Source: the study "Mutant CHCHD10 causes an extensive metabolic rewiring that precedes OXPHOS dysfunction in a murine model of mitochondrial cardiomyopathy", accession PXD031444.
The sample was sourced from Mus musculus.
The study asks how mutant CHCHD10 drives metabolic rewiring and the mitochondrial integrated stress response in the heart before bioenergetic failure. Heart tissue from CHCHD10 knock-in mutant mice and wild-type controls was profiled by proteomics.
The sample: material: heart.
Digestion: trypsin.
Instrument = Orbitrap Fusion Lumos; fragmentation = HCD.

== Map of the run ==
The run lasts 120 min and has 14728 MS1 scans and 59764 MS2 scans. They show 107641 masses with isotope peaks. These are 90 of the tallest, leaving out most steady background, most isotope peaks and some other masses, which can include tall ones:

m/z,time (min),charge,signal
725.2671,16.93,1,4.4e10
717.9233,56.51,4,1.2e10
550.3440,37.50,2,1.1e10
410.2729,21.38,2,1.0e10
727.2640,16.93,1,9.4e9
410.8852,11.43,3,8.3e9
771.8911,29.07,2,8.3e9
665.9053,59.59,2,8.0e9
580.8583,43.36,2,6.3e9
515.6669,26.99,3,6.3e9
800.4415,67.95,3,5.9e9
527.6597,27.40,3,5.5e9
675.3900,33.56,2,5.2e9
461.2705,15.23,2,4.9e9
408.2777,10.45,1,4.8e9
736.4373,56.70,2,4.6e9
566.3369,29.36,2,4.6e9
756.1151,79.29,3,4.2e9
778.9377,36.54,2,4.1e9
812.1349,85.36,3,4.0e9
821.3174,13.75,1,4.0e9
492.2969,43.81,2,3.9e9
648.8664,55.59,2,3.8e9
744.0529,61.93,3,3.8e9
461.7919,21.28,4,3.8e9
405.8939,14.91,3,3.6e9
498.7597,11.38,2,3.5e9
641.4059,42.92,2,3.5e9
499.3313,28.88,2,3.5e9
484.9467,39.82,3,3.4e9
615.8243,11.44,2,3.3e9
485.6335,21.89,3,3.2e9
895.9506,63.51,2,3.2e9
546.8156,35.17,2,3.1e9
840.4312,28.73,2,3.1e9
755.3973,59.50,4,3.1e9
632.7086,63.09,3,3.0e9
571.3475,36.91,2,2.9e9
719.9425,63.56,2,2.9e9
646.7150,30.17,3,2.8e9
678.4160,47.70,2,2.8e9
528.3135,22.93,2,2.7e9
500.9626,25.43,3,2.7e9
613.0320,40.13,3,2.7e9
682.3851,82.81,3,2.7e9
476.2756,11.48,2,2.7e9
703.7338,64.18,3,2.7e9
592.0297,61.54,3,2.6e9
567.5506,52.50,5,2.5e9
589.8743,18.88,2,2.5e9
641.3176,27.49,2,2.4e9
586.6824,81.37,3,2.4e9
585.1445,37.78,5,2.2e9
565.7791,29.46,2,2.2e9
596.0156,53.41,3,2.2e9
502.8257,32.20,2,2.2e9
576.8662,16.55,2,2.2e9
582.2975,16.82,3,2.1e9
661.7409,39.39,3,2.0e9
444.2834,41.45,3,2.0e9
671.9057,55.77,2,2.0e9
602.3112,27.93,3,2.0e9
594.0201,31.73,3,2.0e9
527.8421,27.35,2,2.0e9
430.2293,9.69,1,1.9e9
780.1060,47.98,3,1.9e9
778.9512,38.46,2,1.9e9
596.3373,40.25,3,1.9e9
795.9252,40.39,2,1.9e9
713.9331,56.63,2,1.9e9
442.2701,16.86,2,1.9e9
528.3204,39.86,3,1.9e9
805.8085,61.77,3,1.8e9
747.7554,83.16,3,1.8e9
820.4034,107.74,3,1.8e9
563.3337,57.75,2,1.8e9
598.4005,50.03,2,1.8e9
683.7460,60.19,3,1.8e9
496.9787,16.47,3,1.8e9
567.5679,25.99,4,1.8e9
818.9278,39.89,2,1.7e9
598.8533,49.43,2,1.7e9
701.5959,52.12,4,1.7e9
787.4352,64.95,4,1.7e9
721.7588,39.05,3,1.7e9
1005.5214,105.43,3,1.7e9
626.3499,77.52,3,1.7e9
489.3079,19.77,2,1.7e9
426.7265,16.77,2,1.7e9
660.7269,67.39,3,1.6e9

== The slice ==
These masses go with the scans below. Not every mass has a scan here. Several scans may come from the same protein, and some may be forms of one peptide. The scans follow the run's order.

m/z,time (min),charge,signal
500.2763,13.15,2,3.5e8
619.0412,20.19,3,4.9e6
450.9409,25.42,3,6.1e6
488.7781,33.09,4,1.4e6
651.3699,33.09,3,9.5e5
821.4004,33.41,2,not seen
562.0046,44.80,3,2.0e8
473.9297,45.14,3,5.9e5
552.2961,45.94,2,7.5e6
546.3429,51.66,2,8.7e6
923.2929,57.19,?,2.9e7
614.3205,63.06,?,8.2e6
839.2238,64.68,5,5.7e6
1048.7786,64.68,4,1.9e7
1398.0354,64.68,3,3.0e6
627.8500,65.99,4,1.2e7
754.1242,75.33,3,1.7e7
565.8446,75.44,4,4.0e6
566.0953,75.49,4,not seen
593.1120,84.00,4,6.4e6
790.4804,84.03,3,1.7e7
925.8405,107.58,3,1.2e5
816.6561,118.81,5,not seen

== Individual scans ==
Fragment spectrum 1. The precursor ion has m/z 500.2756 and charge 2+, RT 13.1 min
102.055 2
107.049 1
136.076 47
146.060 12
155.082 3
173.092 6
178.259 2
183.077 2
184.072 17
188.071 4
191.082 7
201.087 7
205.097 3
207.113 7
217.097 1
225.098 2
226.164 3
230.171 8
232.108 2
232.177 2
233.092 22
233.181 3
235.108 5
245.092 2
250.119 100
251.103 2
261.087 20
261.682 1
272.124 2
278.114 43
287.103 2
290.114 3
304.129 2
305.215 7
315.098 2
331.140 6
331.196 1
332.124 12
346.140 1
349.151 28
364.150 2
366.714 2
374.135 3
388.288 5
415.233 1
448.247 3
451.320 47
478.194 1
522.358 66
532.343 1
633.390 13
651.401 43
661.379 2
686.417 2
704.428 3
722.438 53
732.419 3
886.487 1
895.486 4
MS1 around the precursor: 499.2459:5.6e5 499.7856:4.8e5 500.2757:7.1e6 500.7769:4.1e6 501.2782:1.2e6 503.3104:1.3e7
What each peak is: E immonium = 102.055, Y immonium = 136.076, int(AE-CO) = 173.092, int(AE-H2O) = 183.077, int(AE) = 201.087, int(YA-CO) = 207.113, int(YA) = 235.108, a3 = 250.119, int(AEA) = 272.124, b3 = 278.114, intact tag = 305.215, b4-H2O = 331.140, int(YAE-H2O) = 346.140, b4 = 349.151, int(YAE) = 364.150, y1 = 451.320, b5 = 478.194, y2 = 522.358, y3-H2O = 633.390, y3 = 651.401, y4-H2O = 704.428, y4 = 722.438
Likeliest peptide: GGYAEAK(tmtpro)
Confidence in the match: 60%

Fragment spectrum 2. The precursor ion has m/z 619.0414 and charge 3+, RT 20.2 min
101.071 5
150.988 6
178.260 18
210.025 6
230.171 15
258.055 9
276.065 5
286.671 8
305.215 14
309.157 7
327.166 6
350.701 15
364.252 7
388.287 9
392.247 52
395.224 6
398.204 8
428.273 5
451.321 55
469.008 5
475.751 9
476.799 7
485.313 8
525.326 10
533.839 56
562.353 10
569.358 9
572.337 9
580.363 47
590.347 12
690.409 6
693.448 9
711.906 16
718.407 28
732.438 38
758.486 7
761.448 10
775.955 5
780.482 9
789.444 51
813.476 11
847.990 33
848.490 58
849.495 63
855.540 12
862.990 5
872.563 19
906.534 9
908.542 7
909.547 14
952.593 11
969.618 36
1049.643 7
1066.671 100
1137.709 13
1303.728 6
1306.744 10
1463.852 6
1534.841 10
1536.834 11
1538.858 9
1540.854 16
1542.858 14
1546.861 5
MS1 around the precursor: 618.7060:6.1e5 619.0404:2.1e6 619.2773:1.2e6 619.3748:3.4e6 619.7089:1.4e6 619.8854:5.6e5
What each peak is: Q immonium = 101.071, intact tag = 305.215, int(PTQ-H2O) = 309.157, int(PTQ) = 327.166, a1 = 364.252, b1 = 392.247, int(PTQA) = 398.204, y5-NH3++ = 428.273, y1 = 451.321, y6-NH3++ = 476.799, y6++ = 485.313, y7-NH3++ = 525.326, y7++ = 533.839, a3 = 562.353, y8++ = 569.358, b3-H2O = 572.337, b3 = 590.347, a4 = 690.409, b4 = 718.407, y11++ = 732.438, y4-NH3 = 758.486, a5 = 761.448, b5 = 789.444, y5-NH3 = 855.540, y5 = 872.563, y6-NH3 = 952.593, y6 = 969.618, y7-NH3 = 1049.643, y7 = 1066.671, y8 = 1137.709
Likeliest peptide: (tmtpro)-SPTQAPPPPARK(tmtpro)
Confidence in the match: 99%
Source protein: Sorbin and SH3 domain containing 2 (Sorbs2, D3Z0N2)

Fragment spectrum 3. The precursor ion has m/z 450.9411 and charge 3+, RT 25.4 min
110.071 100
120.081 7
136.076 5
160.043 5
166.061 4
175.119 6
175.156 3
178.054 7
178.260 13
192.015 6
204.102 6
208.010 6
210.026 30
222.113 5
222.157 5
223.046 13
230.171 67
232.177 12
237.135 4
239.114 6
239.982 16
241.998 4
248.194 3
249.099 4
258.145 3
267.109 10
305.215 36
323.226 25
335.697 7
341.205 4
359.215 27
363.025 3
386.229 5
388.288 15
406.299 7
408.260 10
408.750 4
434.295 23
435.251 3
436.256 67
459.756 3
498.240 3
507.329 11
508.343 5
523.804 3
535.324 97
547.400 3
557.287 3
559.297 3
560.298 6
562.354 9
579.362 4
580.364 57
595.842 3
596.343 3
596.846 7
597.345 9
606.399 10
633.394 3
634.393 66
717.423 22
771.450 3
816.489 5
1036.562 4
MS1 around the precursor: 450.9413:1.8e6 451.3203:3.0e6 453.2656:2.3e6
What each peak is: y1 = 175.119, intact tag = 305.215, y6++ = 359.215, a1 = 408.260, y7++ = 408.750, b1 = 436.256, a2 = 507.329, b2 = 535.324, a3 = 606.399, b3 = 634.393, y6 = 717.423, y7 = 816.489
Likeliest peptide: (tmtpro)-MVVTNLLTR
Confidence in the match: 70%
Source protein: Leiomodin-3 (Lmod3, E9QA62), if the peptide is right

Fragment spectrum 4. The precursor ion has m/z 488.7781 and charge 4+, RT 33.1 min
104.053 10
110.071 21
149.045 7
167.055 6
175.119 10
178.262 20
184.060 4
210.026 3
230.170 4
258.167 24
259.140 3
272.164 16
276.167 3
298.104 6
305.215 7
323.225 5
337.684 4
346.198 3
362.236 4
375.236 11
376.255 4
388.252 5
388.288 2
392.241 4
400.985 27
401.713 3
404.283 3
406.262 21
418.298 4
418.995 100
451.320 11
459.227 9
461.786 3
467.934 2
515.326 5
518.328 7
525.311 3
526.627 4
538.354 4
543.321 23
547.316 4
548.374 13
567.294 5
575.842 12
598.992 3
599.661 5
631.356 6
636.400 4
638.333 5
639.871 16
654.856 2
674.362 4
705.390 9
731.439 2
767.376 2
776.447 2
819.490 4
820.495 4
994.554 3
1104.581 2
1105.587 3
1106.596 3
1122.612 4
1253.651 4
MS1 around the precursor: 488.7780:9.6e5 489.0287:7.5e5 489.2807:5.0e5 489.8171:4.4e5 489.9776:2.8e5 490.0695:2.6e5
What each peak is: M immonium = 104.053, H immonium = 110.071, y1 = 175.119, y2-NH3 = 259.140, b2++ = 272.164, y2 = 276.167, intact tag = 305.215, b3++ = 337.684, y3 = 375.236, b4++ = 401.713, b1 = 406.262, b5++ = 459.227, y5++ = 461.786, a2 = 515.326, y6++ = 518.328, b2-H2O = 525.311, b8+++ = 526.627, b2 = 543.321, y7++ = 575.842, y8-NH3++ = 631.356, y8++ = 639.871, b3 = 674.362, y9++ = 705.390, int(DLK(tmtpro)D) = 776.447
Likeliest peptide: (tmtpro)-THMQDLK(tmtpro)DVTR
Confidence in the match: 99%
Source protein: Septin-4 (Septin4, P28661)

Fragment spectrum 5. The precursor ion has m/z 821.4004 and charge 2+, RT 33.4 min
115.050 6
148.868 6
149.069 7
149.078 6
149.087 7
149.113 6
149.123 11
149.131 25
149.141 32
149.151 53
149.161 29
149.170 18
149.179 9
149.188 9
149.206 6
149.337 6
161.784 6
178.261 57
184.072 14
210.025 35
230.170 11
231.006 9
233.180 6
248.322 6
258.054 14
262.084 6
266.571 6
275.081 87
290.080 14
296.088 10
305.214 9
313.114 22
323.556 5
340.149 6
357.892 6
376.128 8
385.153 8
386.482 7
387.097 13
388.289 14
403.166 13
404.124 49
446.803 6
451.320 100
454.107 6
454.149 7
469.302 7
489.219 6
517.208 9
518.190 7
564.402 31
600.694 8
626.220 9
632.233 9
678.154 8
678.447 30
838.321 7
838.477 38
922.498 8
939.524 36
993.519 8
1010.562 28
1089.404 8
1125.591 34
What each peak is: b2-NH3 = 258.054, int(TC(cam)) = 262.084, b2 = 275.081, int(C(cam)E) = 290.080, intact tag = 305.214, a3 = 376.128, int(C(cam)EL-H2O) = 385.153, b3-NH3 = 387.097, int(C(cam)EL) = 403.166, b3 = 404.124, y1 = 451.320, b4 = 517.208, int(C(cam)ELD) = 518.190, y2 = 564.402, b5 = 632.233, y3 = 678.447, y4 = 838.477, y5-NH3 = 922.498, y5 = 939.524, y6 = 1010.562, y7 = 1125.591
Likeliest peptide: NC(cam)ELDATC(cam)NIK(tmtpro)
Confidence in the match: 99%
Source protein: Coagulation factor IX (F9, P16294)

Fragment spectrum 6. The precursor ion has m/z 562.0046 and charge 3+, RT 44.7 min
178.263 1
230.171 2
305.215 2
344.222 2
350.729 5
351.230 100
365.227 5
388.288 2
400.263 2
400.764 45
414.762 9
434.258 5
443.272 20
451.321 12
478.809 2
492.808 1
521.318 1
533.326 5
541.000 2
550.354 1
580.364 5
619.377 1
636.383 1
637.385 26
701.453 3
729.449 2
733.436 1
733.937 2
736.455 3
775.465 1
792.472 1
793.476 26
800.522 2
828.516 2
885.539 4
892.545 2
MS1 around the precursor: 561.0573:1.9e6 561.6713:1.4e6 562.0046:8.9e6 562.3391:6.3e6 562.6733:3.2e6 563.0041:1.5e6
What each peak is: none made
Likeliest peptide: no reliable match

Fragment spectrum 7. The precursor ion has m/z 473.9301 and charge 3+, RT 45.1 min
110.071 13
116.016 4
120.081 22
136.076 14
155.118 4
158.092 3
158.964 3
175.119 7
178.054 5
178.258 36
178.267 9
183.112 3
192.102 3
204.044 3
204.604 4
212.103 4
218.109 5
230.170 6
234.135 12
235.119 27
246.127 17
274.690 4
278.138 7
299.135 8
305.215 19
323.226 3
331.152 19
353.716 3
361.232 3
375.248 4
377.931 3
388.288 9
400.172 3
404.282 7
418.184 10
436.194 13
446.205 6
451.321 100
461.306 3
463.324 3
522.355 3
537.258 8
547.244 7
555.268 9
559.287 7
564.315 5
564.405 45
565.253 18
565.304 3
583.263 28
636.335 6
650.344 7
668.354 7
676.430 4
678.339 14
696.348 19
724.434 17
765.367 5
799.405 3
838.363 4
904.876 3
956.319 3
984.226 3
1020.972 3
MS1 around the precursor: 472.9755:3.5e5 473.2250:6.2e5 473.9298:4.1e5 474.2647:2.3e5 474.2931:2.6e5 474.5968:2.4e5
What each peak is: H immonium = 110.071, F immonium = 120.081, int(PN) = 212.103, b2 = 235.119, int(PNS) = 299.135, intact tag = 305.215, b3-H2O = 331.152, b4-H2O = 418.184, b4 = 436.194, int(PNSF) = 446.205, y1 = 451.321, a5 = 555.268, int(PNSFI) = 559.287, y2 = 564.405, b5-H2O = 565.253, b5 = 583.263, a6 = 668.354, b6-H2O = 678.339, b6 = 696.348, y3 = 724.434, b7-H2O = 838.363
Likeliest peptide: HPNSFIC(cam)LK(tmtpro)
Confidence in the match: 99%
Source protein: Mimecan (Ogn, Q62000)

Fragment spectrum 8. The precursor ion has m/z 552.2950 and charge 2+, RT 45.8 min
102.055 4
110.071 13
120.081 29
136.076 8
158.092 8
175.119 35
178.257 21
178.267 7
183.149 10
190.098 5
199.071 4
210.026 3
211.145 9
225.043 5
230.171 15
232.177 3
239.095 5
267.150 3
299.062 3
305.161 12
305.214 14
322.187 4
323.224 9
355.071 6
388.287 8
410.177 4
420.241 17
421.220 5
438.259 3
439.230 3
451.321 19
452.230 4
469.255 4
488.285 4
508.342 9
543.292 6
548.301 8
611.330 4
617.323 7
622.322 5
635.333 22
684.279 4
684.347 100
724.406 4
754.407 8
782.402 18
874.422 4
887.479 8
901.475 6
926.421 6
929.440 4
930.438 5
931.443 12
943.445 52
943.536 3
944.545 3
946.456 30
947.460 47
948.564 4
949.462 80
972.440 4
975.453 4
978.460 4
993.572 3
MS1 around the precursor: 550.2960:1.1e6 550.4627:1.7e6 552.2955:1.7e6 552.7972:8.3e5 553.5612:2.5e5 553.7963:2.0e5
What each peak is: F immonium = 120.081, y1-NH3 = 158.092, y1 = 175.119, y2-NH3 = 305.161, intact tag = 305.214, y2 = 322.187, b1 = 420.241, y3-NH3 = 452.230, y3 = 469.255, prec-H2O++ = 543.292, b3 = 548.301, b4-H2O = 617.323, b4 = 635.333, y6 = 684.347, a5 = 754.407, b5 = 782.402
Likeliest peptide: (tmtpro)-DAGSFFR
Confidence in the match: 98%
Source protein: AarF domain-containing protein kinase 1 (Adck1, Q9D0L4)

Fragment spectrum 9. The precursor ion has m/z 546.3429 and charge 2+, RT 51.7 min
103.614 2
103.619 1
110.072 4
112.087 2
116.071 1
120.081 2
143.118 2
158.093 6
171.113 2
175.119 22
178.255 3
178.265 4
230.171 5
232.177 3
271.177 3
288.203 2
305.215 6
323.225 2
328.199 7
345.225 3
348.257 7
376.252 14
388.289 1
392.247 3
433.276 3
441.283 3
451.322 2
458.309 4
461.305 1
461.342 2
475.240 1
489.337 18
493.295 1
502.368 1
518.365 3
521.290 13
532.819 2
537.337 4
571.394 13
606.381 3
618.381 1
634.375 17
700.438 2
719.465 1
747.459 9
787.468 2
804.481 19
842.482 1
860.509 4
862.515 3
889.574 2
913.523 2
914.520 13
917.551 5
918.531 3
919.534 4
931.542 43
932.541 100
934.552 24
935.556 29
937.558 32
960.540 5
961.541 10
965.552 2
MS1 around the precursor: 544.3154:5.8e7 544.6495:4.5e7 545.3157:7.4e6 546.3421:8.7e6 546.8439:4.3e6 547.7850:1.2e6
What each peak is: R-NH3 immonium = 112.087, y1-NH3 = 158.093, y1 = 175.119, y2-NH3 = 271.177, y2 = 288.203, intact tag = 305.215, y3-NH3 = 328.199, y3 = 345.225, b1 = 392.247, y4-NH3 = 441.283, y4 = 458.309, a2 = 493.295, b2 = 521.290, prec-H2O++ = 537.337, y5 = 571.394, a3 = 606.381, b3 = 634.375, y6 = 700.438, a4 = 719.465, b4 = 747.459, b5 = 804.481
Likeliest peptide: (tmtpro)-SEILGLR
Confidence in the match: 99%
Source protein: Plakophilin-2 (Pkp2, Q9CQ73)

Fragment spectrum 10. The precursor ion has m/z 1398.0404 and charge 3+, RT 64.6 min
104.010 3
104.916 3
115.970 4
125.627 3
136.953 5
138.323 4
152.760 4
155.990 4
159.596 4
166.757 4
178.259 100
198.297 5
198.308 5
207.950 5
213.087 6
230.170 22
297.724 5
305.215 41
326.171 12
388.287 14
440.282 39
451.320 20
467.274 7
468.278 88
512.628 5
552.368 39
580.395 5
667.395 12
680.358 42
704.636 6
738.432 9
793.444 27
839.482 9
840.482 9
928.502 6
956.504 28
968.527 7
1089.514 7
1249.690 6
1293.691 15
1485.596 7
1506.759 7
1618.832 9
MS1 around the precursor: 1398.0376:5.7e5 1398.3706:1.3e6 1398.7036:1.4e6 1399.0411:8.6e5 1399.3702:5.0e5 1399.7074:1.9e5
What each peak is: int(PD) = 213.087, intact tag = 305.215, int(PDL) = 326.171, a1 = 440.282, y1 = 451.320, b1 = 468.278, y2 = 552.368, y3 = 667.395, b3 = 680.358, y4 = 738.432, b4 = 793.444, y5 = 839.482, y5 isotope = 840.482, b5 = 956.504, y6 = 968.527, y9 = 1293.691
Likeliest peptide: (tmtpro)-YPDLYPQDEEEEEEAK(tmtpro)PVEPVEETADTK(tmtpro)
Confidence in the match: 90%
Source protein: Mitochondrial intermembrane space import and assembly protein 40 (Chchd4, Q8VEA4)

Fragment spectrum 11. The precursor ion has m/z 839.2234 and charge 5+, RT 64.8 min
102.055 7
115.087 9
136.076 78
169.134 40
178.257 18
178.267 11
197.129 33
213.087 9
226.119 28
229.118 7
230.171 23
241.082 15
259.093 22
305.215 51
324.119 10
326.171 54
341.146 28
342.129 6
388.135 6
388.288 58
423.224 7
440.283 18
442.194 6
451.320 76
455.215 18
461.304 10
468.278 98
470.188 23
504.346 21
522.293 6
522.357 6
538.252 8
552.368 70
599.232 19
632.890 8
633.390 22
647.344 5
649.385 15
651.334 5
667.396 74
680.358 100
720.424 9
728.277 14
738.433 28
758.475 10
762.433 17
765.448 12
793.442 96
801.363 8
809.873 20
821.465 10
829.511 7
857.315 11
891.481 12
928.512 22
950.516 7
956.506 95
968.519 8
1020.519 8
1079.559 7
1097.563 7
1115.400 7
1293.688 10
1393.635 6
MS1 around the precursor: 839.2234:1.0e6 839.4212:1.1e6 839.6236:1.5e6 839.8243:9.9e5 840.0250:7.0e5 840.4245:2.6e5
Same neutral mass as scan 10, at another charge and at about the same time. Recurring here: scan 10's b4, b5, y1, y2, y3, y4, y6 and y9.
What each peak is: E immonium = 102.055, Y immonium = 136.076, int(PV-CO) = 169.134, int(PV) = 197.129, int(PD) = 213.087, int(PQ) = 226.119, int(DL) = 229.118, int(EE-H2O) = 241.082, int(EE) = 259.093, intact tag = 305.215, int(PDL) = 326.171, int(PQD) = 341.146, int(EEE) = 388.135, int(PVEP) = 423.224, a1 = 440.283, y1 = 451.320, int(EPVE) = 455.215, b1 = 468.278, int(PQDE) = 470.188, int(AK(tmtpro)) = 504.346, int(PVEPV) = 522.293, y2 = 552.368, int(PQDEE) = 599.232, int(EAK(tmtpro)) = 633.390, y9++ = 647.344, y3-H2O = 649.385, int(PVEPVE) = 651.334, y3 = 667.396, b3 = 680.358, y4-H2O = 720.424, int(PQDEEE) = 728.277, y4 = 738.433, int(K(tmtpro)PVE) = 758.475, int(EEAK(tmtpro)) = 762.433, a4 = 765.448, b4 = 793.442, y5-H2O = 821.465, a5 = 928.512, y6-H2O = 950.516, b5 = 956.506, y6 = 968.519, y7-H2O = 1079.559, y7 = 1097.563, y9 = 1293.688
Likeliest peptide: (tmtpro)-YPDLYPQDEEEEEEAK(tmtpro)PVEPVEETADTK(tmtpro)
Confidence in the match: 90%
Source protein: Mitochondrial intermembrane space import and assembly protein 40 (Chchd4, Q8VEA4)

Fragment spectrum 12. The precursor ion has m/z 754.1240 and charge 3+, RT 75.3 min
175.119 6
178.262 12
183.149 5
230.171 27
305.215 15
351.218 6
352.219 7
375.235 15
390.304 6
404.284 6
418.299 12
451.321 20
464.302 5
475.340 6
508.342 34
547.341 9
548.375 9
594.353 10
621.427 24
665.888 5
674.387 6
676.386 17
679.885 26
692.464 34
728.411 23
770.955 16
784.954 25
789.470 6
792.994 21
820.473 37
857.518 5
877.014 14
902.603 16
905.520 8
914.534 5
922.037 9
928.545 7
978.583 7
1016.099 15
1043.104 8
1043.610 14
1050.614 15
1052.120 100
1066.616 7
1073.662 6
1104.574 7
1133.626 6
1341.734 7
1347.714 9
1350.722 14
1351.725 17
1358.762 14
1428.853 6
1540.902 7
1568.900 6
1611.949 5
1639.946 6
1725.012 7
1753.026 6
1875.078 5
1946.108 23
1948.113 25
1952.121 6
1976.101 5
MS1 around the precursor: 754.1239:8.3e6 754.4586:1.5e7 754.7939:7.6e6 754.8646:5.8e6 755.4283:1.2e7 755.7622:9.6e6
What each peak is: intact tag = 305.215, a1 = 390.304, b1 = 418.299, y1 = 451.321, y2 = 508.342, b2 = 547.341, b7++ = 594.353, y3 = 621.427, b3 = 676.386, b9++ = 679.885, y4 = 692.464, b10++ = 728.411, b11++ = 784.954, b4 = 789.470, y12++ = 792.994, b12++ = 820.473, y13++ = 857.518, b13++ = 877.014, y6 = 902.603, b14++ = 905.520, y14++ = 922.037, b5-NH3 = 928.545, y8 = 1073.662, b9-NH3 = 1341.734, b9 = 1358.762, a11 = 1540.902, b11 = 1568.900, a12 = 1611.949, b12 = 1639.946, b13 = 1753.026
Likeliest peptide: (tmtpro)-IEEIRLEGNPIALGK(tmtpro)
Confidence in the match: 99%
Source protein: Mimecan (Ogn, Q62000)

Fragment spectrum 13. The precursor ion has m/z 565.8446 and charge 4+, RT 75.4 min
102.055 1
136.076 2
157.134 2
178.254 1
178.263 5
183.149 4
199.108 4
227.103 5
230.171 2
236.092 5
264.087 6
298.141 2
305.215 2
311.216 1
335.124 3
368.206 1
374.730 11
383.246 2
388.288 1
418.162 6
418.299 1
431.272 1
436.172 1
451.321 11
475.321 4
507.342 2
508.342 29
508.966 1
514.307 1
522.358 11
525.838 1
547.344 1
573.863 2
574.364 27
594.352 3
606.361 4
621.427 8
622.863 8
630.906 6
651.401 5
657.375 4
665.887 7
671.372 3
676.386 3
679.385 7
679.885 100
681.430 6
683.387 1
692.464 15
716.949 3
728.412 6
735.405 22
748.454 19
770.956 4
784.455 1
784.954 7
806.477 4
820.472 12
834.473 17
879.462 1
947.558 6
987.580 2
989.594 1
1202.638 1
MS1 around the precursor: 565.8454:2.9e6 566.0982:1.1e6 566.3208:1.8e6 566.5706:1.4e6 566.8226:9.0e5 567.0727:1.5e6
The same neutral mass as scan 12, at another charge and at about the same time. Shared peaks include scan 12's b9++, b10++, b11++, b12++, y1, y2, y3 and y4.
What each peak is: E immonium = 102.055, intact tag = 305.215, y3++ = 311.216, b1 = 418.299, y1 = 451.321, y2 = 508.342, b2 = 547.344, b7++ = 594.352, y3 = 621.427, b8++ = 622.863, b9-NH3++ = 671.372, b3 = 676.386, b9++ = 679.885, y4 = 692.464, b10++ = 728.412, b11++ = 784.954, b12++ = 820.472
Likeliest peptide: (tmtpro)-IEEIRLEGNPIALGK(tmtpro)
Confidence in the match: 99%
Source protein: Mimecan (Ogn, Q62000)
Probably co-isolated: (tmtpro)-GLMEVLPEAK(tmtpro)/3 at m/z 565.67, with b2 = 475.321, y2 = 522.358, b3 = 606.361, y3 = 651.401, b4 = 735.405, y4 = 748.454, b5 = 834.473, b6 = 947.558

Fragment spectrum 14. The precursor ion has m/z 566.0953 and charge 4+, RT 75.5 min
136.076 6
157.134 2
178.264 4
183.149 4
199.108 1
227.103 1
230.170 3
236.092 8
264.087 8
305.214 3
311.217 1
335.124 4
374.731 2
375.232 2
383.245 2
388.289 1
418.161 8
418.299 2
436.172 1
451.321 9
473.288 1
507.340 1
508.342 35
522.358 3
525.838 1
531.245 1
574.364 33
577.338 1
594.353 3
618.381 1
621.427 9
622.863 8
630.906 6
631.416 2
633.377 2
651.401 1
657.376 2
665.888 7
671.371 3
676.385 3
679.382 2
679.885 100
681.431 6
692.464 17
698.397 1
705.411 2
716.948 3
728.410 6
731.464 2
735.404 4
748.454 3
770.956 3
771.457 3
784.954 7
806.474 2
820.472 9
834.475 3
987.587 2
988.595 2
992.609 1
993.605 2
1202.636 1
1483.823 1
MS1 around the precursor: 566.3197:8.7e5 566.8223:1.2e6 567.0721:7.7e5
What each peak is: intact tag = 305.214, y3++ = 311.217, b1 = 418.299, y1 = 451.321, b5++ = 473.288, y2 = 508.342, b7++ = 594.353, y3 = 621.427, b8++ = 622.863, b9-NH3++ = 671.371, b3 = 676.385, b9++ = 679.885, y4 = 692.464, b10++ = 728.410, b4-H2O = 771.457, b11++ = 784.954, b12++ = 820.472
Likeliest peptide: (tmtpro)-IEEIRLEGNPIALGK(tmtpro) at M+1
Confidence in the match: 99%
Source protein: Mimecan (Ogn, Q62000)

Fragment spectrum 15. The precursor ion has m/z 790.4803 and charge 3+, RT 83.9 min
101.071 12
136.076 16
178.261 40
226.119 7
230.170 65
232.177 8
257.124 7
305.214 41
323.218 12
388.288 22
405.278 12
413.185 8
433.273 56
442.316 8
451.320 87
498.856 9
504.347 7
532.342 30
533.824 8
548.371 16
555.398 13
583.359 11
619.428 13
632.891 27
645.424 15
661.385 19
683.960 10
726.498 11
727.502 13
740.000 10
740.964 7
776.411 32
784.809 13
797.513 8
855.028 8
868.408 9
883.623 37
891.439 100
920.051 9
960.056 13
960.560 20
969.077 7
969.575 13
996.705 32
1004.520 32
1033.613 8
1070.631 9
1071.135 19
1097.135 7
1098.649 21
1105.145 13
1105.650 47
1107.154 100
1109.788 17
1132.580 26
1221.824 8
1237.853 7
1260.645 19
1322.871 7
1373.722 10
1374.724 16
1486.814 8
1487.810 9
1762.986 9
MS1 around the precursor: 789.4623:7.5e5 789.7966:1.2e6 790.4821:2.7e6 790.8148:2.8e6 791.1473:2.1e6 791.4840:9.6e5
What each peak is: Q immonium = 101.071, int(QQ) = 257.124, intact tag = 305.214, a1 = 405.278, b1 = 433.273, y2++ = 442.316, y1 = 451.320, y3++ = 498.856, a2 = 504.347, b2 = 532.342, y4++ = 555.398, y5++ = 619.428, b3 = 661.385, y7++ = 740.000, b4 = 776.411, prec-NH3+++ = 784.809, y8++ = 797.513, y9++ = 855.028, y2 = 883.623, b5 = 891.439, b11++ = 960.056, y11-NH3++ = 960.560, y11++ = 969.077, y11++ isotope = 969.575, y3 = 996.705, b6 = 1004.520, y4 = 1109.788, b7 = 1132.580, y5 = 1237.853, b8 = 1260.645, b9 = 1373.722, b9 isotope = 1374.724, b10 = 1486.814, b10 isotope = 1487.810
Likeliest peptide: (tmtpro)-QVEDDIQQLLK(tmtpro)K(tmtpro)
Confidence in the match: 99%
Source protein: 26S proteasome regulatory subunit 7 (Psmc2, P46471)

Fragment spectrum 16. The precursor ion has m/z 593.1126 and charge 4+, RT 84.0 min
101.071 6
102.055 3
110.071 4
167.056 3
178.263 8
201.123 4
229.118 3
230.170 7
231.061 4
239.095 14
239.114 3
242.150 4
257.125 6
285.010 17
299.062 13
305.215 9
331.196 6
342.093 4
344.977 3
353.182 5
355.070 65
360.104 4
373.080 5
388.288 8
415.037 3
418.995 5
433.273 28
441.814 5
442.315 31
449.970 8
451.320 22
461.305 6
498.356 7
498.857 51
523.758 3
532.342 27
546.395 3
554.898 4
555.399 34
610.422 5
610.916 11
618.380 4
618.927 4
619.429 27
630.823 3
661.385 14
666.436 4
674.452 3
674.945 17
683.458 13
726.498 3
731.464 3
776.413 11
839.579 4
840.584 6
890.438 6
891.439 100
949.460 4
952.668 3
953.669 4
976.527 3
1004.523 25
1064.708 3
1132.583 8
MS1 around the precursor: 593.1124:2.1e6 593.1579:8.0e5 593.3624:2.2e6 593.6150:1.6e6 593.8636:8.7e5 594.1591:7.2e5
Same neutral mass as scan 15, in a different charge state and at about the same time. Recurring here: scan 15's b5, b6, b7, y1, y2++, y3++, y4++ and y5++.
What each peak is: Q immonium = 101.071, E immonium = 102.055, int(VE-CO) = 201.123, int(VE) = 229.118, int(DD) = 231.061, int(IQ) = 242.150, int(QQ) = 257.125, intact tag = 305.215, int(EDD-H2O) = 342.093, int(EDD) = 360.104, b1 = 433.273, y2++ = 442.315, y1 = 451.320, y3++ = 498.857, b2 = 532.342, int(LK(tmtpro)) = 546.395, y4++ = 555.399, y5-NH3++ = 610.916, y5++ = 619.429, b3 = 661.385, y6-NH3++ = 674.945, y6++ = 683.458, b4 = 776.413, b5 = 891.439, a6 = 976.527, b6 = 1004.523, b7 = 1132.583
Likeliest peptide: (tmtpro)-QVEDDIQQLLK(tmtpro)K(tmtpro)
Confidence in the match: 99%
Source protein: 26S proteasome regulatory subunit 7 (Psmc2, P46471)

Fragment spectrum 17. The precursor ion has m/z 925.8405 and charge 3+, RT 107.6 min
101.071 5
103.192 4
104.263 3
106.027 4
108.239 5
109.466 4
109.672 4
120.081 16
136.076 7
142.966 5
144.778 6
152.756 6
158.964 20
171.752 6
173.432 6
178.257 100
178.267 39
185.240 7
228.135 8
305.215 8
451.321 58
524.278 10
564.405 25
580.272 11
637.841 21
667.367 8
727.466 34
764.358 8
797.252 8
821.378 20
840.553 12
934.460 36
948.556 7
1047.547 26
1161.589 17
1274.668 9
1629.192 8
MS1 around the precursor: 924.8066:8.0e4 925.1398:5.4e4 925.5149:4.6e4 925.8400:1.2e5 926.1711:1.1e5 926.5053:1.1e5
What each peak is: Q immonium = 101.071, F immonium = 120.081, Y immonium = 136.076, int(LN) = 228.135, intact tag = 305.215, y1 = 451.321, y2 = 564.405, b2 = 580.272, y3 = 727.466, b4 = 764.358, b5 = 821.378, y4 = 840.553, b6 = 934.460, b7 = 1047.547, b8 = 1161.589, b9 = 1274.668
Likeliest peptide: (tmtpro)-DC(cam)PSGILNLEEFQQLYIK(tmtpro)
Confidence in the match: 99%
Source protein: Hippocalcin-like protein 4 (Hpcal4, Q8BGZ1)

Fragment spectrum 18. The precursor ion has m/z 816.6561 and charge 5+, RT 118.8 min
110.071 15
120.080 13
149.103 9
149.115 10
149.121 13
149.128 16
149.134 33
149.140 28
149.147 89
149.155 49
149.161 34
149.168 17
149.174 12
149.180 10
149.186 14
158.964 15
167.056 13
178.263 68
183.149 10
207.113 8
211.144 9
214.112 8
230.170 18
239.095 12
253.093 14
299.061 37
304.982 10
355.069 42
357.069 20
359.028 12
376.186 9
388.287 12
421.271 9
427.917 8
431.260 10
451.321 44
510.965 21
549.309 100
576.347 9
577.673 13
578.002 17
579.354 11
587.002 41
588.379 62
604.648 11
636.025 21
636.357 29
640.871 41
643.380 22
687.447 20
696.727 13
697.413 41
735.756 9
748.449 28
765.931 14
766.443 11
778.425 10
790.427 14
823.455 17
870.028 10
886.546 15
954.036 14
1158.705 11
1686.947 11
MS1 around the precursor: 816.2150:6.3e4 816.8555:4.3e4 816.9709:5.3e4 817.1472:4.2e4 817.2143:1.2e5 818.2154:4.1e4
What each peak is: H immonium = 110.071, F immonium = 120.080, int(DLF) = 376.186, y1 = 451.321, b8+++ = 510.965, b9+++ = 549.309, b5++ = 576.347, y8++ = 579.354, b10+++ = 587.002, y2 = 588.379, b11+++ = 636.025, b11+++ isotope = 636.357, b6++ = 640.871, y10++ = 643.380, y3 = 687.447, b7++ = 697.413, y12++ = 748.449, b9++ = 823.455, y5 = 886.546
Likeliest peptide: (tmtpro)-EDLGK(tmtpro)EIHDLFLSFDDTPLGAASLAQVHK(tmtpro)
Confidence in the match: 99%
Source protein: AarF domain-containing protein kinase 1 (Adck1, Q9D0L4)

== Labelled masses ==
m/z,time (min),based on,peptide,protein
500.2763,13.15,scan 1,GGYAEAK(tmtpro) (uncertain),-
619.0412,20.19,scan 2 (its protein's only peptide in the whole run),(tmtpro)-SPTQAPPPPARK(tmtpro),Sorbs2 (rests on one peptide)
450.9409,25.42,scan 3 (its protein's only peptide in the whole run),(tmtpro)-MVVTNLLTR (uncertain),"Lmod3, if the peptide is right (rests on one peptide)"
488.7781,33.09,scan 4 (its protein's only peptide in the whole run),(tmtpro)-THMQDLK(tmtpro)DVTR,Septin4 (rests on one peptide)
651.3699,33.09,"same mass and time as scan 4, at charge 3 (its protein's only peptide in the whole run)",(tmtpro)-THMQDLK(tmtpro)DVTR,Septin4 (rests on one peptide)
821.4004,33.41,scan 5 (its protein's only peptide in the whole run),NC(cam)ELDATC(cam)NIK(tmtpro),F9 (rests on one peptide)
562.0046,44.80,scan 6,unlabelled,-
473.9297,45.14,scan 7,HPNSFIC(cam)LK(tmtpro),Ogn
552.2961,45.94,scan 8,(tmtpro)-DAGSFFR,Adck1
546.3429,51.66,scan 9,(tmtpro)-SEILGLR,Pkp2
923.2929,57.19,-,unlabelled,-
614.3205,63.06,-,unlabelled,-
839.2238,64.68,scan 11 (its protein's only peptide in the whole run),(tmtpro)-YPDLYPQDEEEEEEAK(tmtpro)PVEPVEETADTK(tmtpro),Chchd4 (rests on one peptide)
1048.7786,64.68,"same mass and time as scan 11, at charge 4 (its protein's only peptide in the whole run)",(tmtpro)-YPDLYPQDEEEEEEAK(tmtpro)PVEPVEETADTK(tmtpro),Chchd4 (rests on one peptide)
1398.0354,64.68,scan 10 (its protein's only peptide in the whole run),(tmtpro)-YPDLYPQDEEEEEEAK(tmtpro)PVEPVEETADTK(tmtpro),Chchd4 (rests on one peptide)
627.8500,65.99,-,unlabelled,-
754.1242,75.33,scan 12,(tmtpro)-IEEIRLEGNPIALGK(tmtpro),Ogn
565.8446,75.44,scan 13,(tmtpro)-IEEIRLEGNPIALGK(tmtpro),Ogn
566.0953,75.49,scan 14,(tmtpro)-IEEIRLEGNPIALGK(tmtpro) at M+1,Ogn
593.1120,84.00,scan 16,(tmtpro)-QVEDDIQQLLK(tmtpro)K(tmtpro),Psmc2
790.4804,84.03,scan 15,(tmtpro)-QVEDDIQQLLK(tmtpro)K(tmtpro),Psmc2
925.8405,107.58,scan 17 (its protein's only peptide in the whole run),(tmtpro)-DC(cam)PSGILNLEEFQQLYIK(tmtpro),Hpcal4 (rests on one peptide)
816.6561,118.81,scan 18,(tmtpro)-EDLGK(tmtpro)EIHDLFLSFDDTPLGAASLAQVHK(tmtpro),Adck1

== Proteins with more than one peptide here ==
- Scans 7, 12, 13 and 14: 2 peptides of Mimecan (Ogn, Q62000). These scans cover residues 267-290 of its 298 residues.
- Scans 8 and 18: 2 peptides of AarF domain-containing protein kinase 1 (Adck1, Q9D0L4). These scans cover residues 136-164 and 472-478 of its 525 residues.